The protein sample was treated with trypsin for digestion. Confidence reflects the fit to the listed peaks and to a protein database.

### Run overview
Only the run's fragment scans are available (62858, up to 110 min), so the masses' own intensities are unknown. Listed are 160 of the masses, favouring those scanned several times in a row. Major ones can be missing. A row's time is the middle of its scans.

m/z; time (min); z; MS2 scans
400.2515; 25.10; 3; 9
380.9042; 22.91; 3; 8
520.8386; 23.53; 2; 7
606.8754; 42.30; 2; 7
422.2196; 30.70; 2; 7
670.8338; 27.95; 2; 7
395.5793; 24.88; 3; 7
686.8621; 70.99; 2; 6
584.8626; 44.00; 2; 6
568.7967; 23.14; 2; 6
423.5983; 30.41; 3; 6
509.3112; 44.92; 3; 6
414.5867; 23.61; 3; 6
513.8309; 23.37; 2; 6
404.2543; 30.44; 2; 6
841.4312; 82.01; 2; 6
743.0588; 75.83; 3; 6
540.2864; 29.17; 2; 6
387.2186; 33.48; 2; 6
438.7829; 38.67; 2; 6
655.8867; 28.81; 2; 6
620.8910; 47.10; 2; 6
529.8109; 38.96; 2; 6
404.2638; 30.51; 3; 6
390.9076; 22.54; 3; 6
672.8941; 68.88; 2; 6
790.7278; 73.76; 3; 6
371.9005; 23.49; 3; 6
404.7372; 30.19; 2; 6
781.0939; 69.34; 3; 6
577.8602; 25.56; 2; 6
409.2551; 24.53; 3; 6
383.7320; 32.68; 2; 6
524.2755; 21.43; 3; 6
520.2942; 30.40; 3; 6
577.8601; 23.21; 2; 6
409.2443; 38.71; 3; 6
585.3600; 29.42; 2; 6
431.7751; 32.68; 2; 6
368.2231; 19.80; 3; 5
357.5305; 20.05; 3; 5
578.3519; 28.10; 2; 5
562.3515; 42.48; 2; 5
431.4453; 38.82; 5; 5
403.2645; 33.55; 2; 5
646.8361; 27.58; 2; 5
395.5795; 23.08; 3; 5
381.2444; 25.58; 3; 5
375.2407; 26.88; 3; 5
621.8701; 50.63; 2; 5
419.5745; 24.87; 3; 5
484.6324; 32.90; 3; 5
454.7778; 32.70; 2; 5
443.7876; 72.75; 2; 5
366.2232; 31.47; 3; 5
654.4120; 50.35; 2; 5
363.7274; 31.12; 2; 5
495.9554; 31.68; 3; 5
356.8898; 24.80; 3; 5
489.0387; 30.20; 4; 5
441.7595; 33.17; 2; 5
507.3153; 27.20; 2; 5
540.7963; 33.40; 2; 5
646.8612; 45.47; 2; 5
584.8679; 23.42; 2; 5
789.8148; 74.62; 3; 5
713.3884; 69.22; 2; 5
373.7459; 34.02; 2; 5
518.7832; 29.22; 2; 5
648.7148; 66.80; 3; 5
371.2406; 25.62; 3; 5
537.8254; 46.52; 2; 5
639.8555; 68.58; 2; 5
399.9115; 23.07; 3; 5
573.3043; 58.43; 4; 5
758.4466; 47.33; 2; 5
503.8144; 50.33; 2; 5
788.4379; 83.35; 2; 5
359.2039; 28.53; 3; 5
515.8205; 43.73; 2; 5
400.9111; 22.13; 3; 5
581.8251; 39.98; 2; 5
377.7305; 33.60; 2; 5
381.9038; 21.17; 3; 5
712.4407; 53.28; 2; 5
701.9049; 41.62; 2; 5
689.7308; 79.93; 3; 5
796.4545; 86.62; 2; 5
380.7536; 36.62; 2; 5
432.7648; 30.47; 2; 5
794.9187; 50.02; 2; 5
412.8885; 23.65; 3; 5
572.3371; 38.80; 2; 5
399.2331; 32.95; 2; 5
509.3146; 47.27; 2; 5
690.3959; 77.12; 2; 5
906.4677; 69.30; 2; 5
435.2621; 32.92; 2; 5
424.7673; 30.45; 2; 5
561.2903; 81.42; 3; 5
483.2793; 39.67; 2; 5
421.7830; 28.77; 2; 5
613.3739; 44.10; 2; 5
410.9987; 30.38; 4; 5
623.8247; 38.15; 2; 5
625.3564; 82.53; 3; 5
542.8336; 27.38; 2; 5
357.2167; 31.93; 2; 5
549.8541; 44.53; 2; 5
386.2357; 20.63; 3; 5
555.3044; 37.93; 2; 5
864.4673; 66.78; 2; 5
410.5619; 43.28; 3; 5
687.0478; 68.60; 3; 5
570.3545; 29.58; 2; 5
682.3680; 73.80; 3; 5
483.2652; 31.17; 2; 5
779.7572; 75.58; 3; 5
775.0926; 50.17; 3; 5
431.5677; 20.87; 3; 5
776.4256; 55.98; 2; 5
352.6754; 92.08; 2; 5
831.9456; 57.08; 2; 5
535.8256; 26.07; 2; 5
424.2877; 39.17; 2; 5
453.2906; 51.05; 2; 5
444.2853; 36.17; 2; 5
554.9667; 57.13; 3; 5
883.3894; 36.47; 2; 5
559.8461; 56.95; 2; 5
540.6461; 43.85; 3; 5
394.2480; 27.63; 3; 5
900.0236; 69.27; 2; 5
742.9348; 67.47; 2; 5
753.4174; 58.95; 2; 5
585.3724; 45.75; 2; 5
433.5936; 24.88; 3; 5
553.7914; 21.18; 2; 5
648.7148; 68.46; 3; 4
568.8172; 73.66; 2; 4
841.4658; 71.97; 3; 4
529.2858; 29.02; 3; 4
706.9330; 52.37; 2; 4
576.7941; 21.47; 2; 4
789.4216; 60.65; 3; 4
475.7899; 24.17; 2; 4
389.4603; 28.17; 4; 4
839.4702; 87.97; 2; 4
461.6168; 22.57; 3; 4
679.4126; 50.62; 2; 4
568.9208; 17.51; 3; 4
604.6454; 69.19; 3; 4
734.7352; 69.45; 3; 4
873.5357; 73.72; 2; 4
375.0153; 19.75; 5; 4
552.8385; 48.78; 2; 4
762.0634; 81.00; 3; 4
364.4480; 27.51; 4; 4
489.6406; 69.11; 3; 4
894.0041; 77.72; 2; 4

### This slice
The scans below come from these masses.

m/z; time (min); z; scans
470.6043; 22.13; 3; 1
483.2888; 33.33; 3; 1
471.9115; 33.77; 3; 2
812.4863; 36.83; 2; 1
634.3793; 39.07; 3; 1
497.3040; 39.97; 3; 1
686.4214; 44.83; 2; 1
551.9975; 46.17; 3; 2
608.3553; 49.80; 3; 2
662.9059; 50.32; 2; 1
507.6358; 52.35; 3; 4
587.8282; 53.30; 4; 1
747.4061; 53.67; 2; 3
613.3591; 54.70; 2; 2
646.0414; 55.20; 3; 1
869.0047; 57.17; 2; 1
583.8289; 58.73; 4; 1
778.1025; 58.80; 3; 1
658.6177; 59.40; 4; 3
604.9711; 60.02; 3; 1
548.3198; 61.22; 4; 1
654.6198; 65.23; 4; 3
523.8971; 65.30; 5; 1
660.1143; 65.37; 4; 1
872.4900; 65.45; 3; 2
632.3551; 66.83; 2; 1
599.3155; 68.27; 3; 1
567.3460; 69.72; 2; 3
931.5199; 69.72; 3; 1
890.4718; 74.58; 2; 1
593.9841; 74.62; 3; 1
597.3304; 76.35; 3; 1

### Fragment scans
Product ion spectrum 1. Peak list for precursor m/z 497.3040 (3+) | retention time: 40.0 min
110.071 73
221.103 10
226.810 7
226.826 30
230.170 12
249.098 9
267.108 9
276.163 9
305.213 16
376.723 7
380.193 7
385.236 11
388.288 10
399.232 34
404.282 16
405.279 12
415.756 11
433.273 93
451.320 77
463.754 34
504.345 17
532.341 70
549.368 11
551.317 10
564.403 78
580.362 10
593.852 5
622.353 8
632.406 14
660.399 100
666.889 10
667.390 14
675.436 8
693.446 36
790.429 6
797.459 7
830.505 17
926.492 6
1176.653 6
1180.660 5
Leading candidate: [+304.2071]-QVQHELK[+304.2071] [0.99]
Annotation: 451.32 -> y1 | 564.40 -> y2 | 693.45 -> y3 | 830.51 -> y4 | 415.76 -> y4++ | 433.27 -> b1 | 532.34 -> b2 | 660.40 -> b3 | 797.46 -> b4 | 399.23 -> b4++ | 926.49 -> b5 | 463.75 -> b5++ | 675.44 -> y3-H2O | 405.28 -> a1 | 504.35 -> a2 | 632.41 -> a3 | 249.10 -> internal HE-H2O | 267.11 -> internal HE | 380.19 -> internal HEL | 110.07 -> imm H | 305.21 -> cleaved tag

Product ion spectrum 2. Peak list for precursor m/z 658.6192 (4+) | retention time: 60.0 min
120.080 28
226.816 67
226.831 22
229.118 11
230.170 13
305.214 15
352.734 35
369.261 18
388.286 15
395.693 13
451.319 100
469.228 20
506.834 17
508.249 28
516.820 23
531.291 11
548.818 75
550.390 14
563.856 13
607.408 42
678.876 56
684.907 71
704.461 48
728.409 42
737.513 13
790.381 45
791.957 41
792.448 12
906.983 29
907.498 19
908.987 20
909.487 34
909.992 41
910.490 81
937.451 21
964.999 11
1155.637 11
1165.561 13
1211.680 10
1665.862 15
Leading candidate: [+304.2071]-K[+304.2071]PM[+15.9949]DPYVVEEDPGVK[+304.2071] [0.99]
Annotation: 451.32 -> y1 | 550.39 -> y2 | 607.41 -> y3 | 704.46 -> y4 | 352.73 -> y4++ | 737.51 -> b1 | 369.26 -> b1++ | 548.82 -> b4++ | 678.88 -> b6++ | 728.41 -> b7++ | 906.98 -> b10++ | 305.21 -> cleaved tag

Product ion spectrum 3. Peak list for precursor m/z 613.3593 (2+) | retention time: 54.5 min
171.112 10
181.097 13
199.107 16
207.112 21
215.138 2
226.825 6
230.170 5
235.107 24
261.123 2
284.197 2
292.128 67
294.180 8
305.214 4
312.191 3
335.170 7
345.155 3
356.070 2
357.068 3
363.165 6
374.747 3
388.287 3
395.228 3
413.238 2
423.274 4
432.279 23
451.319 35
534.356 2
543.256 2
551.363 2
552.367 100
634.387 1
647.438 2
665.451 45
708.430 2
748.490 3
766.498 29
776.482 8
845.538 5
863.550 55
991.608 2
Leading candidate: SFGAPTITK[+304.2071] [0.99]
Annotation: 451.32 -> y1 | 552.37 -> y2 | 665.45 -> y3 | 766.50 -> y4 | 863.55 -> y5 | 432.28 -> y5++ | 991.61 -> y7 | 235.11 -> b2 | 292.13 -> b3 | 363.17 -> b4 | 534.36 -> y2-H2O | 647.44 -> y3-H2O | 748.49 -> y4-H2O | 374.75 -> y4-H2O++ | 845.54 -> y5-H2O | 423.27 -> y5-H2O++ | 345.16 -> b4-H2O | 543.26 -> b6-H2O | 207.11 -> a2 | 335.17 -> a4 | 171.11 -> internal PT-CO | 181.10 -> internal PT-H2O | 199.11 -> internal PT | 215.14 -> internal TI | 294.18 -> internal PTI-H2O | 312.19 -> internal PTI | 413.24 -> internal PTIT | 305.21 -> cleaved tag

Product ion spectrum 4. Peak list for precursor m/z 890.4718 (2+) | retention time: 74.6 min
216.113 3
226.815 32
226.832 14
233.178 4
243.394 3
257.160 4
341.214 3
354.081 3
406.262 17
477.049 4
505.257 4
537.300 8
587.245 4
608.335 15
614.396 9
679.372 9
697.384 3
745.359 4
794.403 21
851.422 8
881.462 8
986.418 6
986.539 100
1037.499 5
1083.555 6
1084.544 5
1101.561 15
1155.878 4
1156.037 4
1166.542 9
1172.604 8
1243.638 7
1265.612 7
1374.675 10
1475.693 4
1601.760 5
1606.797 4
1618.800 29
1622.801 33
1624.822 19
Leading candidate: [+304.2071]-TMAAN[+0.9840]GWEVIQVR [0.99]
Annotation: 614.40 -> y5 | 986.54 -> y8 | 1101.56 -> y9 | 1172.60 -> y10 | 1243.64 -> y11 | 1374.68 -> y12 | 406.26 -> b1 | 537.30 -> b2 | 608.34 -> b3 | 679.37 -> b4 | 794.40 -> b5 | 851.42 -> b6 | 1037.50 -> b7 | 1166.54 -> b8 | 1265.61 -> b9 | 257.16 -> y2-NH3 | 1083.56 -> y9-H2O | 1084.54 -> y9-NH3 | 881.46 -> p-H2O++

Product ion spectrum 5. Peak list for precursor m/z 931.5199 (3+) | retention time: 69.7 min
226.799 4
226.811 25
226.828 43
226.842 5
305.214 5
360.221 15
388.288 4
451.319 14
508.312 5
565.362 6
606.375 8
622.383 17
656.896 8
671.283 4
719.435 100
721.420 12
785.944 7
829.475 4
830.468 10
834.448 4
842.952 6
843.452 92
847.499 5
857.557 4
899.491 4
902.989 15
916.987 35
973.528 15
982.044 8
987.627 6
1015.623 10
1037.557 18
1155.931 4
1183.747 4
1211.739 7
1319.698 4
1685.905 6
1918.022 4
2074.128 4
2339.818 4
Leading candidate: [+304.2071]-RVTPVGTPVTEEDFLQPGNK[+304.2071] [0.99]
Annotation: 451.32 -> y1 | 565.36 -> y2 | 622.38 -> y3 | 719.44 -> y4 | 360.22 -> y4++ | 847.50 -> y5 | 857.56 -> b5 | 1015.62 -> b7 | 508.31 -> b7++ | 1211.74 -> b9 | 606.38 -> b9++ | 656.90 -> b10++ | 721.42 -> b11++ | 785.94 -> b12++ | 1685.91 -> b13 | 843.45 -> b13++ | 916.99 -> b14++ | 973.53 -> b15++ | 2074.13 -> b16 | 1037.56 -> b16++ | 830.47 -> y5-NH3 | 834.45 -> b13-H2O++ | 987.63 -> a7 | 1183.75 -> a9 | 671.28 -> internal PVTEED | 305.21 -> cleaved tag

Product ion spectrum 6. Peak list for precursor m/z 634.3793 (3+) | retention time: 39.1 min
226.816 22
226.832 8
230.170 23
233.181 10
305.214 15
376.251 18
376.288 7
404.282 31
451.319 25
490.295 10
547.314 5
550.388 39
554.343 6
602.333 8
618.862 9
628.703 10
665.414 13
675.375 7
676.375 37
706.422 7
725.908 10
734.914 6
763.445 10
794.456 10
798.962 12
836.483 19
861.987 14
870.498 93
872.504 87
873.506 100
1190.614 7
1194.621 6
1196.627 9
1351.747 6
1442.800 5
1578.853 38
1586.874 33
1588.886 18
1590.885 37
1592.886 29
Leading candidate: [+304.2071]-ANGQK[+304.2071]EDVK[+304.2071] [0.99]
Annotation: 451.32 -> y1 | 550.39 -> y2 | 665.41 -> y3 | 794.46 -> y4 | 706.42 -> y7++ | 763.45 -> y8++ | 376.25 -> b1 | 490.30 -> b2 | 547.31 -> b3 | 675.38 -> b4 | 554.34 -> b5++ | 618.86 -> b6++ | 1351.75 -> b7 | 676.38 -> b7++ | 725.91 -> b8++ | 628.70 -> p-NH3+++ | 305.21 -> cleaved tag

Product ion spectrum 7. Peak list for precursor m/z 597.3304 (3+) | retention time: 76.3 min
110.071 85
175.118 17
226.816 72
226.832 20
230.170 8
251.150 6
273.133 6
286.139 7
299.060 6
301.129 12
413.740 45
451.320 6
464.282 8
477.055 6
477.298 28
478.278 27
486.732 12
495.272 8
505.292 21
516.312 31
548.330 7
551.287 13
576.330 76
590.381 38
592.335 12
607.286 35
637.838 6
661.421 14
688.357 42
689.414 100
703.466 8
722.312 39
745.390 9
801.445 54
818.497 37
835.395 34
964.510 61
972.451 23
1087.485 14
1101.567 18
Leading candidate: [+304.2071]-AEAIHYIGDLVQ[+0.9840]R [0.95]
Annotation: 175.12 -> y1 | 516.31 -> y4 | 688.36 -> y6 | 801.45 -> y7 | 964.51 -> y8 | 1101.57 -> y9 | 551.29 -> y9++ | 505.29 -> b2 | 576.33 -> b3 | 689.41 -> b4 | 413.74 -> b5++ | 495.27 -> b6++ | 637.84 -> b9++ | 477.30 -> a2 | 548.33 -> a3 | 661.42 -> a4 | 251.15 -> internal IH | 273.13 -> internal HY-CO | 286.14 -> internal IGD | 301.13 -> internal HY | 110.07 -> imm H

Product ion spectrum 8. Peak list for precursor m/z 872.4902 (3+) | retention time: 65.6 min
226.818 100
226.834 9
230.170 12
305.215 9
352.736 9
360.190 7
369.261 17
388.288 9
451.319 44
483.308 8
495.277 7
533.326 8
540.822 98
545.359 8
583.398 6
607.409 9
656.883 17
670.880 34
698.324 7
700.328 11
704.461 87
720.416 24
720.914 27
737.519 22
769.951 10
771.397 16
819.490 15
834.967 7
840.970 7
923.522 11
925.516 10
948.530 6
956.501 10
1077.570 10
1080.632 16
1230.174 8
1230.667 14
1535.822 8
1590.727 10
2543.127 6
Relative to scan 2, this peptide measures about 16.00 Da lighter. Recurring here: that scan's b1, b1++, y1, y3, y4 and y4++. Shifted by that mass, divided by the ion's charge: that scan's b4++ to 540.82, b6++ to 670.88, b7++ to 720.42.
Leading candidate: [+304.2071]-K[+304.2071]PMDPYVVEEDPGVK[+304.2071] [0.99]
Annotation: 451.32 -> y1 | 607.41 -> y3 | 704.46 -> y4 | 352.74 -> y4++ | 819.49 -> y5 | 948.53 -> y6 | 1077.57 -> y7 | 1535.82 -> y11 | 737.52 -> b1 | 369.26 -> b1++ | 483.31 -> b3++ | 1080.63 -> b4 | 540.82 -> b4++ | 670.88 -> b6++ | 720.42 -> b7++ | 769.95 -> b8++ | 956.50 -> b11++ | 360.19 -> internal PYV | 305.22 -> cleaved tag | 720.91 -> b7++ iso1

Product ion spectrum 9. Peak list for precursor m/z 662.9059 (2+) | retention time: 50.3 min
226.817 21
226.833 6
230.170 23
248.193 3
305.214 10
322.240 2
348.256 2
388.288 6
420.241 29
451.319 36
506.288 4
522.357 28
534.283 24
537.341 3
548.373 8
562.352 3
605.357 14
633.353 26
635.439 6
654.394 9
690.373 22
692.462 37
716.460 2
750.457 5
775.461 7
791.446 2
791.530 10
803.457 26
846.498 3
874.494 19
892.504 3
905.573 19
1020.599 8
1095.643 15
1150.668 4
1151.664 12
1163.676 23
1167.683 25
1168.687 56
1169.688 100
Leading candidate: [+304.2071]-DNVGLAK[+304.2071] [0.99]
Annotation: 451.32 -> y1 | 522.36 -> y2 | 635.44 -> y3 | 692.46 -> y4 | 791.53 -> y5 | 905.57 -> y6 | 420.24 -> b1 | 534.28 -> b2 | 633.35 -> b3 | 690.37 -> b4 | 803.46 -> b5 | 874.49 -> b6 | 506.29 -> a2 | 605.36 -> a3 | 775.46 -> a5 | 846.50 -> a6 | 654.39 -> p-NH3++ | 305.21 -> cleaved tag

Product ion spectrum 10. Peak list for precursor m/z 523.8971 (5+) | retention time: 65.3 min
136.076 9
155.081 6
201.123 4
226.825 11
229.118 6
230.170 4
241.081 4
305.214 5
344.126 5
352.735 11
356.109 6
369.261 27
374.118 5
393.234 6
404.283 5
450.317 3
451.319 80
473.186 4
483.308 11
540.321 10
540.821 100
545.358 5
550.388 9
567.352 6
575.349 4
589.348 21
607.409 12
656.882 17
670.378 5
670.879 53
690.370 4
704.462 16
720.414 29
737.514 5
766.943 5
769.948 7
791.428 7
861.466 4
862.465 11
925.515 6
Same neutral mass as scan 8, at another charge and at about the same time. Recurring here: scan 8's b4++, b6++, b7++, b8++, y1, y3, y4 and y4++.
Leading candidate: [+304.2071]-K[+304.2071]PMDPYVVEEDPGVK[+304.2071] [0.99]
Annotation: 451.32 -> y1 | 550.39 -> y2 | 607.41 -> y3 | 704.46 -> y4 | 352.74 -> y4++ | 737.51 -> b1 | 369.26 -> b1++ | 483.31 -> b3++ | 540.82 -> b4++ | 589.35 -> b5++ | 670.88 -> b6++ | 720.41 -> b7++ | 769.95 -> b8++ | 155.08 -> internal PG | 201.12 -> internal VE-CO | 229.12 -> internal VE | 344.13 -> internal PMD | 356.11 -> internal EED-H2O | 374.12 -> internal EED | 473.19 -> internal VEED | 136.08 -> imm Y | 305.21 -> cleaved tag

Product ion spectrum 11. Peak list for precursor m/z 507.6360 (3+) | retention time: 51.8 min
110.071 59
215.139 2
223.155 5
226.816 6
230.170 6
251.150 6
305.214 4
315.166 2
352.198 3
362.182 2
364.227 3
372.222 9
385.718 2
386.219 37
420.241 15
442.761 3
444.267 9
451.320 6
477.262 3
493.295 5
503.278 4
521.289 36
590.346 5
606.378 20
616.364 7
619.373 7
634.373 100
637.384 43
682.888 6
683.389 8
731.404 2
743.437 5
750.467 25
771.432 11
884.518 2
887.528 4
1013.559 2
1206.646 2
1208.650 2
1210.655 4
Leading candidate: [+304.2071]-DTLHLEGK[+304.2071] [0.99]
Annotation: 451.32 -> y1 | 637.38 -> y3 | 750.47 -> y4 | 887.53 -> y5 | 444.27 -> y5++ | 420.24 -> b1 | 521.29 -> b2 | 634.37 -> b3 | 771.43 -> b4 | 386.22 -> b4++ | 884.52 -> b5 | 442.76 -> b5++ | 1013.56 -> b6 | 619.37 -> y3-H2O | 503.28 -> b2-H2O | 616.36 -> b3-H2O | 493.30 -> a2 | 606.38 -> a3 | 743.44 -> a4 | 215.14 -> internal TL | 223.16 -> internal LH-CO | 251.15 -> internal LH | 352.20 -> internal TLH | 110.07 -> imm H | 305.21 -> cleaved tag

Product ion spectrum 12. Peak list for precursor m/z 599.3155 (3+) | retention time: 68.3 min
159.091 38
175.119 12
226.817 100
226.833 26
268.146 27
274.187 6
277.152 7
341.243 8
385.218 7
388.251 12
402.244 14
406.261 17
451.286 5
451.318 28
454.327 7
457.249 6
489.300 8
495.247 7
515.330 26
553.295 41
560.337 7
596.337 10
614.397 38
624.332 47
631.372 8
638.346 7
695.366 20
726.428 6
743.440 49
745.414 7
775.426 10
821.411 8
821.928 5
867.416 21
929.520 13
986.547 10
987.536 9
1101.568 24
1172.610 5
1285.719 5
Relative to scan 4, this peptide measures about 16.00 Da heavier. Shared peaks include that scan's b1, y5, y8, y9 and y10. Shifted by that mass: that scan's b2 to 553.30, b3 to 624.33, b4 to 695.37, b6 to 867.42.
Leading candidate: [+304.2071]-TM[+15.9949]AAN[+0.9840]GWEVIQVR [0.95]
Annotation: 175.12 -> y1 | 274.19 -> y2 | 402.24 -> y3 | 515.33 -> y4 | 614.40 -> y5 | 743.44 -> y6 | 929.52 -> y7 | 986.55 -> y8 | 1101.57 -> y9 | 1172.61 -> y10 | 406.26 -> b1 | 553.30 -> b2 | 624.33 -> b3 | 695.37 -> b4 | 867.42 -> b6 | 385.22 -> y3-NH3 | 489.30 -> b2-CH4SO | 560.34 -> b3-CH4SO | 631.37 -> b4-CH4SO | 596.34 -> a3 | 159.09 -> imm W

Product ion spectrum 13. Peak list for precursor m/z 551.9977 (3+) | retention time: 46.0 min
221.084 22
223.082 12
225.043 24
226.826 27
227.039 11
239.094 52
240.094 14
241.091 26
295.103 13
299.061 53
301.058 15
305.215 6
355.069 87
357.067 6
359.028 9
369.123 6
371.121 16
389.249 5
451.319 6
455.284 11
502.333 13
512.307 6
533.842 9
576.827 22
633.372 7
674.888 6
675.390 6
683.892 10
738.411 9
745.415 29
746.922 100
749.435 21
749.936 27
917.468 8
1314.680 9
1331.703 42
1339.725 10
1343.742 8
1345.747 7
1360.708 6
Leading candidate: [+304.2071]-K[+304.2071]GDNEITIR [0.99]
Annotation: 389.25 -> y3 | 502.33 -> y4 | 745.42 -> y6 | 917.47 -> y8 | 455.28 -> b3++ | 512.31 -> b4++ | 576.83 -> b5++ | 633.37 -> b6++ | 683.89 -> b7++ | 674.89 -> b7-H2O++ | 305.22 -> cleaved tag | 675.39 -> b7-H2O++ iso1

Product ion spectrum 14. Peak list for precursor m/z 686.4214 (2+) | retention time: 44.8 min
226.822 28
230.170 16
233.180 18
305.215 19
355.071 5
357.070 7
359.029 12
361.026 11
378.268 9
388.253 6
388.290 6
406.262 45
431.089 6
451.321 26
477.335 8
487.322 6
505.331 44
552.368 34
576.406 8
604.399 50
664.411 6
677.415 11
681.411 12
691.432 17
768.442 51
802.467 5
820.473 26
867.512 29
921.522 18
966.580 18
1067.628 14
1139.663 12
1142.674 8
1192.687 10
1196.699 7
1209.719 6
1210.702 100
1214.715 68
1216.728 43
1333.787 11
Leading candidate: [+304.2071]-TVVSETK[+304.2071] [0.99]
Annotation: 451.32 -> y1 | 552.37 -> y2 | 681.41 -> y3 | 768.44 -> y4 | 867.51 -> y5 | 966.58 -> y6 | 406.26 -> b1 | 505.33 -> b2 | 604.40 -> b3 | 691.43 -> b4 | 820.47 -> b5 | 921.52 -> b6 | 487.32 -> b2-H2O | 802.47 -> b5-H2O | 378.27 -> a1 | 477.34 -> a2 | 576.41 -> a3 | 677.42 -> p-H2O++ | 305.22 -> cleaved tag

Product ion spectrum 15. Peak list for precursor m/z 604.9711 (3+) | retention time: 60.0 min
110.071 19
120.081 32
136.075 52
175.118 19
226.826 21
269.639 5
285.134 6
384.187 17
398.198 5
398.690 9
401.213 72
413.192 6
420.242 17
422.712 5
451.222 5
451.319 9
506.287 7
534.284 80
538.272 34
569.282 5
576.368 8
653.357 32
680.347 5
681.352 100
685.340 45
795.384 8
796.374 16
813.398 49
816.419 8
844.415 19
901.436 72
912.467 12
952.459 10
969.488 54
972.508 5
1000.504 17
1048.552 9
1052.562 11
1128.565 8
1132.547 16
Leading candidate: [+304.2071]-DNFYGVQFHPER [0.99]
Annotation: 175.12 -> y1 | 401.21 -> y3 | 538.27 -> y4 | 269.64 -> y4++ | 685.34 -> y5 | 813.40 -> y6 | 912.47 -> y7 | 969.49 -> y8 | 1132.55 -> y9 | 420.24 -> b1 | 534.28 -> b2 | 681.35 -> b3 | 844.42 -> b4 | 901.44 -> b5 | 1000.50 -> b6 | 1128.57 -> b7 | 384.19 -> y3-NH3 | 795.38 -> y6-H2O | 796.37 -> y6-NH3 | 398.20 -> y6-H2O++ | 398.69 -> y6-NH3++ | 952.46 -> y8-NH3 | 506.29 -> a2 | 653.36 -> a3 | 816.42 -> a4 | 972.51 -> a6 | 285.13 -> internal FH | 413.19 -> internal QFH | 110.07 -> imm H | 120.08 -> imm F | 136.08 -> imm Y

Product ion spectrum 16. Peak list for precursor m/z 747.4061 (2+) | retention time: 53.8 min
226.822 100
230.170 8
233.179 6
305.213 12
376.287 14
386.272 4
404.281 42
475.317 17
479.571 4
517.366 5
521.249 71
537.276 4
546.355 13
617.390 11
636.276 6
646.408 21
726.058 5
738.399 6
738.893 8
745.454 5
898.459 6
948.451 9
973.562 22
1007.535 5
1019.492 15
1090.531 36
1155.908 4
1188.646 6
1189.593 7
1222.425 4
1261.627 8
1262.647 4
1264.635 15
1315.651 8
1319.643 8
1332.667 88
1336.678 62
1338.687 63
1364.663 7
Leading candidate: [+304.2071]-VAAAQLDQSMR [0.99]
Annotation: 521.25 -> y4 | 636.28 -> y5 | 948.45 -> y8 | 1019.49 -> y9 | 1090.53 -> y10 | 404.28 -> b1 | 475.32 -> b2 | 546.36 -> b3 | 617.39 -> b4 | 745.45 -> b5 | 973.56 -> b7 | 1188.65 -> b9 | 376.29 -> a1 | 738.40 -> p-H2O++ | 738.89 -> p-NH3++ | 305.21 -> cleaved tag

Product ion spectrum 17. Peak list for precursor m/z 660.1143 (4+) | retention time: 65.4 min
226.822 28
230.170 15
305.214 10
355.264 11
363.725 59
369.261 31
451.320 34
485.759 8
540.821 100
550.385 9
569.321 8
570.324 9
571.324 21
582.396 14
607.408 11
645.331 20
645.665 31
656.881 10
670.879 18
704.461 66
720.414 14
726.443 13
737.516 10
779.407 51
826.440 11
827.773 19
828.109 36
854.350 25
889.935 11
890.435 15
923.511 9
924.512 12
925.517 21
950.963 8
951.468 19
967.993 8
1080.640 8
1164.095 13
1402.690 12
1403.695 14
Against scan 10, this peptide measures about 21.98 Da heavier. The peaks in common include that scan's b1++, b4++, b6++, b7++, y1, y2, y3 and y4.
Leading candidate: [+304.2071]-K[+304.2071]PMDPYVVEEDPGVK[+304.2071] plus a sodium ion in place of a proton (+21.982 Da), site not determined [0.90]
Annotation: 451.32 -> y1 | 550.39 -> y2 | 607.41 -> y3 | 704.46 -> y4 | 485.76 -> y6++ | 779.41 -> y11++ | 950.96 -> y14++ | 737.52 -> b1 | 369.26 -> b1++ | 1080.64 -> b4 | 540.82 -> b4++ | 670.88 -> b6++ | 720.41 -> b7++ | 305.21 -> cleaved tag | 951.47 -> y14++ iso1

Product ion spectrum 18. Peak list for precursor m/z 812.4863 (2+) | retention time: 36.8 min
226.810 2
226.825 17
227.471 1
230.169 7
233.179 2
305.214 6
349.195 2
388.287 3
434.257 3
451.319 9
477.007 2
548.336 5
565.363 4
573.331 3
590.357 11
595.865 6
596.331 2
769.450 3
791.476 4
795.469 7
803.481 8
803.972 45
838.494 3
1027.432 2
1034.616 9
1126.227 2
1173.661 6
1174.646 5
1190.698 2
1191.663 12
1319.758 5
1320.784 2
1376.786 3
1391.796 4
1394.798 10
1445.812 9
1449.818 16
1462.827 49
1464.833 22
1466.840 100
Leading candidate: [+304.2071]-ERPVSSVNK[+304.2071] [0.98]
Annotation: 451.32 -> y1 | 565.36 -> y2 | 838.49 -> y5 | 1034.62 -> y7 | 595.87 -> y8++ | 434.26 -> b1 | 590.36 -> b2 | 1173.66 -> b8 | 548.34 -> y2-NH3 | 573.33 -> b2-NH3 | 769.45 -> b4-NH3 | 803.48 -> p-H2O++ | 803.97 -> p-NH3++ | 305.21 -> cleaved tag

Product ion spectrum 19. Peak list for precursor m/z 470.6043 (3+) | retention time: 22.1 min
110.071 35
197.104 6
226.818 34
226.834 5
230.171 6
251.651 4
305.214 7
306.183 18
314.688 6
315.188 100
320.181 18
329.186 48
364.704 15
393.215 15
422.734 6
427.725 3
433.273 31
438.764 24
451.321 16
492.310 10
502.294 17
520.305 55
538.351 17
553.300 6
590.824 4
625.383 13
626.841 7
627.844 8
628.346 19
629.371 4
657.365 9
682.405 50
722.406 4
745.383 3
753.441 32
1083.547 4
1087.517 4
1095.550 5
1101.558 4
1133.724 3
Leading candidate: [+304.2071]-QSHAGSSK[+304.2071] [0.99]
Annotation: 451.32 -> y1 | 538.35 -> y2 | 625.38 -> y3 | 682.41 -> y4 | 753.44 -> y5 | 433.27 -> b1 | 520.31 -> b2 | 657.37 -> b3 | 329.19 -> b3++ | 364.70 -> b4++ | 393.22 -> b5++ | 502.29 -> b2-H2O | 320.18 -> b3-H2O++ | 427.73 -> b6-H2O++ | 492.31 -> a2 | 629.37 -> a3 | 110.07 -> imm H | 305.21 -> cleaved tag

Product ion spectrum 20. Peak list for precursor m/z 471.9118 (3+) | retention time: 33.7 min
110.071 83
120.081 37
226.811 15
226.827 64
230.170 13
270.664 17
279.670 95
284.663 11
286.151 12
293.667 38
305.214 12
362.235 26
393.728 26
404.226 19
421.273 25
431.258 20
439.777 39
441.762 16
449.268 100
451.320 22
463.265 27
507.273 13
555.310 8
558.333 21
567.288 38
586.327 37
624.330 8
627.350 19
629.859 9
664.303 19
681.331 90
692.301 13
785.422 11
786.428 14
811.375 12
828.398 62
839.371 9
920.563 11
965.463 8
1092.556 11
Leading candidate: [+304.2071]-GSHFNYTQR [0.99]
Annotation: 404.23 -> y3 | 567.29 -> y4 | 681.33 -> y5 | 828.40 -> y6 | 965.46 -> y7 | 362.24 -> b1 | 449.27 -> b2 | 586.33 -> b3 | 293.67 -> b3++ | 286.15 -> y2-NH3 | 664.30 -> y5-NH3 | 811.38 -> y6-NH3 | 431.26 -> b2-H2O | 284.66 -> b3-H2O++ | 421.27 -> a2 | 558.33 -> a3 | 110.07 -> imm H | 120.08 -> imm F | 305.21 -> cleaved tag

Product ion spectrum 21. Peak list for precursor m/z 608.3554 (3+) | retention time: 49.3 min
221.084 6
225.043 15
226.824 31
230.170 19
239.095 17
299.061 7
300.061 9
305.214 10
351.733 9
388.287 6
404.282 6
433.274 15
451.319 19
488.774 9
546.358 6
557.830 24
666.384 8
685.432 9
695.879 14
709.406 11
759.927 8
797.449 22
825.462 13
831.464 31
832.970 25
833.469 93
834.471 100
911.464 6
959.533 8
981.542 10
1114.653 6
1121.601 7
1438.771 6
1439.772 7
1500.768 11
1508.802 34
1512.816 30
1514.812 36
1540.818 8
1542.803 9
Leading candidate: [+304.2071]-QIRPLSDEEK[+304.2071] [0.99]
Annotation: 451.32 -> y1 | 709.41 -> y3 | 911.46 -> y5 | 1121.60 -> y7 | 433.27 -> b1 | 546.36 -> b2 | 351.73 -> b3++ | 1114.65 -> b7 | 557.83 -> b7++ | 685.43 -> b3-NH3 | 305.21 -> cleaved tag

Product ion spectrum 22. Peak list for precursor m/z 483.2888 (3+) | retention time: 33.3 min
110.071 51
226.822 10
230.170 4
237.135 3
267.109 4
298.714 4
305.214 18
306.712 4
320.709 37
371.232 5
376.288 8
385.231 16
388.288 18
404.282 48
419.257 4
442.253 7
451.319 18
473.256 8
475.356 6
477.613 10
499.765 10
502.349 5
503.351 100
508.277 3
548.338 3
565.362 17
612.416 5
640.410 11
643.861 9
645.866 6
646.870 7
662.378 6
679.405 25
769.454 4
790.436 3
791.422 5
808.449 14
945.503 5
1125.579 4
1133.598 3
Leading candidate: [+304.2071]-VVHENNK[+304.2071] [0.99]
Annotation: 451.32 -> y1 | 565.36 -> y2 | 679.41 -> y3 | 808.45 -> y4 | 945.50 -> y5 | 473.26 -> y5++ | 404.28 -> b1 | 503.35 -> b2 | 640.41 -> b3 | 320.71 -> b3++ | 769.45 -> b4 | 385.23 -> b4++ | 442.25 -> b5++ | 548.34 -> y2-NH3 | 662.38 -> y3-NH3 | 790.44 -> y4-H2O | 791.42 -> y4-NH3 | 376.29 -> a1 | 475.36 -> a2 | 612.42 -> a3 | 477.61 -> p-NH3+++ | 237.14 -> internal VH | 267.11 -> internal HE | 110.07 -> imm H | 305.21 -> cleaved tag

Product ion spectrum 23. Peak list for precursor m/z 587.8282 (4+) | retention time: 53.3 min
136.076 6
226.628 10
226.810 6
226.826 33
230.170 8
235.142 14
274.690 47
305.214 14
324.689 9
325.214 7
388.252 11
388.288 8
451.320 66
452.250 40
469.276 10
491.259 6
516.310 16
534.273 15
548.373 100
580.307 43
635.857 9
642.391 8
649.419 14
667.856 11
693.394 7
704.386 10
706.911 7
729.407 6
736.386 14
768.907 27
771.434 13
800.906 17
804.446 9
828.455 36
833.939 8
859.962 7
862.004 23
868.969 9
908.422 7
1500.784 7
Leading candidate: [+304.2071]-M[+15.9949]QLNEELRHEVTPK[+304.2071] [0.99]
Annotation: 451.32 -> y1 | 548.37 -> y2 | 274.69 -> y2++ | 649.42 -> y3 | 325.21 -> y3++ | 642.39 -> y8++ | 706.91 -> y9++ | 771.43 -> y10++ | 828.46 -> y11++ | 452.25 -> b1 | 580.31 -> b2 | 693.39 -> b3 | 667.86 -> b8++ | 736.39 -> b9++ | 491.26 -> b9+++ | 800.91 -> b10++ | 534.27 -> b10+++ | 516.31 -> b2-CH4SO | 305.21 -> cleaved tag

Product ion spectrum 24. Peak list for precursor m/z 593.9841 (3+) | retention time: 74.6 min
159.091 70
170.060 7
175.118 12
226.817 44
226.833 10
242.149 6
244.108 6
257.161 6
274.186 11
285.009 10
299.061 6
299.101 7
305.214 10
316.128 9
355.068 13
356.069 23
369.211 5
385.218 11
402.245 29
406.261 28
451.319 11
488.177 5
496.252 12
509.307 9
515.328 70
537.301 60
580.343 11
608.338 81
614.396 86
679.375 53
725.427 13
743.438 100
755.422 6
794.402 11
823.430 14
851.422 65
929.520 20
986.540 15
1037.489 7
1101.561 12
The same neutral mass as scan 4, in a different charge state and at about the same time. Recurring here: scan 4's b2, b3, b4, b5, b6, y5, y8 and y9.
Leading candidate: [+304.2071]-TMAAN[+0.9840]GWEVIQVR [0.99]
Annotation: 175.12 -> y1 | 274.19 -> y2 | 402.25 -> y3 | 515.33 -> y4 | 614.40 -> y5 | 743.44 -> y6 | 929.52 -> y7 | 986.54 -> y8 | 1101.56 -> y9 | 406.26 -> b1 | 537.30 -> b2 | 608.34 -> b3 | 679.38 -> b4 | 794.40 -> b5 | 851.42 -> b6 | 257.16 -> y2-NH3 | 385.22 -> y3-NH3 | 725.43 -> y6-H2O | 509.31 -> a2 | 580.34 -> a3 | 823.43 -> a6 | 242.15 -> internal IQ | 244.11 -> internal GW | 316.13 -> internal WE | 488.18 -> internal N[+0.9840]GWE | 159.09 -> imm W | 305.21 -> cleaved tag

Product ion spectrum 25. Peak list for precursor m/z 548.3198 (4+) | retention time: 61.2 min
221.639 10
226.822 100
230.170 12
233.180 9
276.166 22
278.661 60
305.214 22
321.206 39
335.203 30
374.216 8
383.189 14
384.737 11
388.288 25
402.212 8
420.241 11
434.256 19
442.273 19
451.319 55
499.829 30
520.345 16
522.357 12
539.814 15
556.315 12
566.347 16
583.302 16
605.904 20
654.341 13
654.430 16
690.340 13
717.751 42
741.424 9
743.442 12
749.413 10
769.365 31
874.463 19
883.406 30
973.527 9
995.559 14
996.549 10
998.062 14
Leading candidate: [+304.2071]-DYADNPLVK[+304.2071]DK[+304.2071] [0.99]
Annotation: 451.32 -> y1 | 566.35 -> y2 | 499.83 -> y3++ | 605.90 -> y5++ | 654.43 -> y6++ | 420.24 -> b1 | 583.30 -> b2 | 654.34 -> b3 | 769.37 -> b4 | 883.41 -> b5 | 305.21 -> cleaved tag

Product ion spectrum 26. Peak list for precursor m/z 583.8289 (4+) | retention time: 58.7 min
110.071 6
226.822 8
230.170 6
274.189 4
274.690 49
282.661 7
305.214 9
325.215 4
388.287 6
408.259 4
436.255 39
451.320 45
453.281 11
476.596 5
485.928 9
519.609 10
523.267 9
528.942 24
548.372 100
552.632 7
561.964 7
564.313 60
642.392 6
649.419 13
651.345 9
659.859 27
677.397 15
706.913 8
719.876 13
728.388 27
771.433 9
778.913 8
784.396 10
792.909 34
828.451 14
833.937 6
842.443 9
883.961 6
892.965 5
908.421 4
Against scan 23, the neutral mass is about 16.00 Da lighter. The peaks in common include that scan's y2, y2++, y3, y3++, y8++, y9++, y10++ and y11++. Moved by the same mass, divided by the ion's charge: that scan's b1 to 436.26, b2 to 564.31, b3 to 677.40, b8++ to 659.86, b9++ to 728.39.
Leading candidate: [+304.2071]-MQLNEELRHEVTPK[+304.2071] [0.99]
Annotation: 451.32 -> y1 | 548.37 -> y2 | 274.69 -> y2++ | 649.42 -> y3 | 325.22 -> y3++ | 642.39 -> y8++ | 706.91 -> y9++ | 771.43 -> y10++ | 828.45 -> y11++ | 436.26 -> b1 | 564.31 -> b2 | 677.40 -> b3 | 659.86 -> b8++ | 728.39 -> b9++ | 485.93 -> b9+++ | 792.91 -> b10++ | 528.94 -> b10+++ | 842.44 -> b11++ | 561.96 -> b11+++ | 892.97 -> b12++ | 651.35 -> b8-NH3++ | 719.88 -> b9-NH3++ | 784.40 -> b10-NH3++ | 833.94 -> b11-NH3++ | 883.96 -> b12-H2O++ | 408.26 -> a1 | 110.07 -> imm H | 305.21 -> cleaved tag

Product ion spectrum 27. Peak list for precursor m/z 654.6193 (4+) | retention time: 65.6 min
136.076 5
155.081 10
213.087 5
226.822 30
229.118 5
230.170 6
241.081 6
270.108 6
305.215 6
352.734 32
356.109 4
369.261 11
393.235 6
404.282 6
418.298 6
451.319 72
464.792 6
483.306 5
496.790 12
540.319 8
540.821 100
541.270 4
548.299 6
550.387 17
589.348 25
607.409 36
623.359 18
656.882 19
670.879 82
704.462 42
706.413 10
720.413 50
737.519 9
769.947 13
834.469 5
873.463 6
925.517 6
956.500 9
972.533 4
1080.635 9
The same neutral mass as scan 8, in a different charge state and at about the same time. Shared peaks include scan 8's b6++, b7++, b8++, b11++, y1, y3, y4 and y4++.
Leading candidate: [+304.2071]-K[+304.2071]PMDPYVVEEDPGVK[+304.2071] [0.99]
Annotation: 451.32 -> y1 | 550.39 -> y2 | 607.41 -> y3 | 704.46 -> y4 | 352.73 -> y4++ | 737.52 -> b1 | 369.26 -> b1++ | 483.31 -> b3++ | 1080.64 -> b4 | 540.82 -> b4++ | 589.35 -> b5++ | 670.88 -> b6++ | 720.41 -> b7++ | 769.95 -> b8++ | 834.47 -> b9++ | 956.50 -> b11++ | 155.08 -> internal PG | 213.09 -> internal DP | 229.12 -> internal VE | 270.11 -> internal DPG | 136.08 -> imm Y | 305.22 -> cleaved tag

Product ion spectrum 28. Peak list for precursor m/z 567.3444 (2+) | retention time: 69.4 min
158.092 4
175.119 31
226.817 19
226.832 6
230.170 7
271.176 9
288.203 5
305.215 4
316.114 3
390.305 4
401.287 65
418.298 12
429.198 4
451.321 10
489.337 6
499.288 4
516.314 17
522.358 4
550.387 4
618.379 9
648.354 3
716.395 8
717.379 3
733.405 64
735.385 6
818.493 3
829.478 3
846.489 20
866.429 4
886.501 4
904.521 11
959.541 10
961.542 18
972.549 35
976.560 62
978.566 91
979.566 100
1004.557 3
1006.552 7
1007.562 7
Leading candidate: [+304.2071]-LAEDILR [0.99]
Annotation: 175.12 -> y1 | 288.20 -> y2 | 401.29 -> y3 | 516.31 -> y4 | 716.40 -> y6 | 418.30 -> b1 | 489.34 -> b2 | 618.38 -> b3 | 733.41 -> b4 | 846.49 -> b5 | 158.09 -> y1-NH3 | 271.18 -> y2-NH3 | 499.29 -> y4-NH3 | 390.31 -> a1 | 818.49 -> a5 | 316.11 -> internal AED | 429.20 -> internal AEDI | 305.22 -> cleaved tag

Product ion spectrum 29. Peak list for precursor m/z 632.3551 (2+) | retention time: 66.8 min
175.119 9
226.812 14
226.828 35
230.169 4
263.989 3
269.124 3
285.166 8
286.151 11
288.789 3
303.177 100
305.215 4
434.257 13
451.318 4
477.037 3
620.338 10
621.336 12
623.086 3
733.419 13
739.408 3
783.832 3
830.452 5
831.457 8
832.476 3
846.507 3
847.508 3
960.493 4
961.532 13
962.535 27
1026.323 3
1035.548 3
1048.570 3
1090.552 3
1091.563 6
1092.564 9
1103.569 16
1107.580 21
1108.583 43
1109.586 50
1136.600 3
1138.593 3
Leading candidate: [+304.2071]-EWILDQR [0.99]
Annotation: 175.12 -> y1 | 303.18 -> y2 | 830.45 -> y6 | 434.26 -> b1 | 620.34 -> b2 | 733.42 -> b3 | 846.51 -> b4 | 961.53 -> b5 | 285.17 -> y2-H2O | 286.15 -> y2-NH3 | 305.22 -> cleaved tag

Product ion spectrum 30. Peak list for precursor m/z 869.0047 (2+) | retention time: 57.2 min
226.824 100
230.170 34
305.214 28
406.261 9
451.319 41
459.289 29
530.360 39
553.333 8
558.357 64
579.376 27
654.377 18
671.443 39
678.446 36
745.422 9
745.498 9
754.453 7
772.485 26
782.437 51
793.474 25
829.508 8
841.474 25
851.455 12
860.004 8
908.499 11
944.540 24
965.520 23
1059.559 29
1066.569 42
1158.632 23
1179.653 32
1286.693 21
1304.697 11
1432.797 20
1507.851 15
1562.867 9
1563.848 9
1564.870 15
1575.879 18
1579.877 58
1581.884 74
Leading candidate: [+304.2071]-PGVITGDDVQK[+304.2071] [0.99]
Annotation: 451.32 -> y1 | 579.38 -> y2 | 678.45 -> y3 | 793.47 -> y4 | 908.50 -> y5 | 965.52 -> y6 | 1066.57 -> y7 | 1179.65 -> y8 | 459.29 -> b2 | 558.36 -> b3 | 671.44 -> b4 | 772.49 -> b5 | 829.51 -> b6 | 944.54 -> b7 | 1059.56 -> b8 | 1158.63 -> b9 | 1286.69 -> b10 | 530.36 -> a3 | 860.00 -> p-H2O++ | 305.21 -> cleaved tag

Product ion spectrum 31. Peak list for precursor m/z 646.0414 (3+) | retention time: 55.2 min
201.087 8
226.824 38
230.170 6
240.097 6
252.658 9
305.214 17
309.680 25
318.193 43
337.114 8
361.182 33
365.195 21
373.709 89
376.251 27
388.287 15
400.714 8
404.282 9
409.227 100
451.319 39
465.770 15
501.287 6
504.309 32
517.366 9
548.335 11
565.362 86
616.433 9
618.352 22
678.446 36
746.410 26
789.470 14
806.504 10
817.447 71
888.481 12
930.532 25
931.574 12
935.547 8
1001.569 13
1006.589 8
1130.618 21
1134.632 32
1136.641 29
Leading candidate: [+304.2071]-AQNQALAEQLNK[+304.2071] [0.99]
Annotation: 451.32 -> y1 | 565.36 -> y2 | 678.45 -> y3 | 806.50 -> y4 | 935.55 -> y5 | 1006.59 -> y6 | 376.25 -> b1 | 504.31 -> b2 | 618.35 -> b3 | 746.41 -> b4 | 817.45 -> b5 | 930.53 -> b6 | 1001.57 -> b7 | 1130.62 -> b8 | 548.34 -> y2-NH3 | 201.09 -> internal AE | 305.21 -> cleaved tag

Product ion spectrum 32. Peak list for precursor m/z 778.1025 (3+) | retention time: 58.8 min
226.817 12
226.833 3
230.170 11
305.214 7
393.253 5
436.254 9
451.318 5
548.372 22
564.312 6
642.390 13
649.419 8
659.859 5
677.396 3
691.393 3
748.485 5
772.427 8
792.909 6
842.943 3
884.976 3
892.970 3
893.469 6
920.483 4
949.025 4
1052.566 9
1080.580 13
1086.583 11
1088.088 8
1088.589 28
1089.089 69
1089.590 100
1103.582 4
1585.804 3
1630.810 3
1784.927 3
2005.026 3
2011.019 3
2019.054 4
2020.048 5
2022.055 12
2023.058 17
Same neutral mass as scan 26, in a different charge state and at about the same time. Recurring here: that scan's b3, b8++, b10++, b12++, y1, y2, y3 and y8++.
Leading candidate: [+304.2071]-MQLNEELRHEVTPK[+304.2071] [0.99]
Annotation: 451.32 -> y1 | 548.37 -> y2 | 649.42 -> y3 | 748.49 -> y4 | 642.39 -> y8++ | 949.03 -> y13++ | 436.25 -> b1 | 564.31 -> b2 | 677.40 -> b3 | 920.48 -> b5 | 659.86 -> b8++ | 792.91 -> b10++ | 1784.93 -> b12 | 892.97 -> b12++ | 772.43 -> p-NH3+++ | 305.21 -> cleaved tag | 893.47 -> b12++ iso1

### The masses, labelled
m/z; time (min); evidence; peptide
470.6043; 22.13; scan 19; [+304.2071]-QSHAGSSK[+304.2071]
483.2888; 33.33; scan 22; [+304.2071]-VVHENNK[+304.2071]
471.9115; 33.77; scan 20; [+304.2071]-GSHFNYTQR
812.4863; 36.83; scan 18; [+304.2071]-ERPVSSVNK[+304.2071]
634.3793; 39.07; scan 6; [+304.2071]-ANGQK[+304.2071]EDVK[+304.2071]
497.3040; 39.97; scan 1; [+304.2071]-QVQHELK[+304.2071]
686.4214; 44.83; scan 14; [+304.2071]-TVVSETK[+304.2071]
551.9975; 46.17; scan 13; [+304.2071]-K[+304.2071]GDNEITIR
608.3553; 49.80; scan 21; [+304.2071]-QIRPLSDEEK[+304.2071]
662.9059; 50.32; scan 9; [+304.2071]-DNVGLAK[+304.2071]
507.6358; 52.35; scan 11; [+304.2071]-DTLHLEGK[+304.2071]
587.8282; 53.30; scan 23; [+304.2071]-M[+15.9949]QLNEELRHEVTPK[+304.2071]
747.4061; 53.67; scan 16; [+304.2071]-VAAAQLDQSMR
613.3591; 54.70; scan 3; SFGAPTITK[+304.2071]
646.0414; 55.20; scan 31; [+304.2071]-AQNQALAEQLNK[+304.2071]
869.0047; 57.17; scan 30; [+304.2071]-PGVITGDDVQK[+304.2071]
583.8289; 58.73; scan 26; [+304.2071]-MQLNEELRHEVTPK[+304.2071]
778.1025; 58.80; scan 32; [+304.2071]-MQLNEELRHEVTPK[+304.2071]
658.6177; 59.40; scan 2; [+304.2071]-K[+304.2071]PM[+15.9949]DPYVVEEDPGVK[+304.2071]
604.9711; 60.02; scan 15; [+304.2071]-DNFYGVQFHPER
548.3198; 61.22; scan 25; [+304.2071]-DYADNPLVK[+304.2071]DK[+304.2071]
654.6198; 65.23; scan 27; [+304.2071]-K[+304.2071]PMDPYVVEEDPGVK[+304.2071]
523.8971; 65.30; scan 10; [+304.2071]-K[+304.2071]PMDPYVVEEDPGVK[+304.2071]
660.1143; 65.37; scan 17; [+304.2071]-K[+304.2071]PMDPYVVEEDPGVK[+304.2071] + a sodium ion in place of a proton (+21.982 Da) (site open)
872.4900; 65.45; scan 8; [+304.2071]-K[+304.2071]PMDPYVVEEDPGVK[+304.2071]
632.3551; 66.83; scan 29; [+304.2071]-EWILDQR
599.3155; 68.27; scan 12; [+304.2071]-TM[+15.9949]AAN[+0.9840]GWEVIQVR
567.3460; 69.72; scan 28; [+304.2071]-LAEDILR
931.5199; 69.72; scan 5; [+304.2071]-RVTPVGTPVTEEDFLQPGNK[+304.2071]
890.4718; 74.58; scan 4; [+304.2071]-TMAAN[+0.9840]GWEVIQVR
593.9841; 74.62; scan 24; [+304.2071]-TMAAN[+0.9840]GWEVIQVR
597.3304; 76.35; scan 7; [+304.2071]-AEAIHYIGDLVQ[+0.9840]R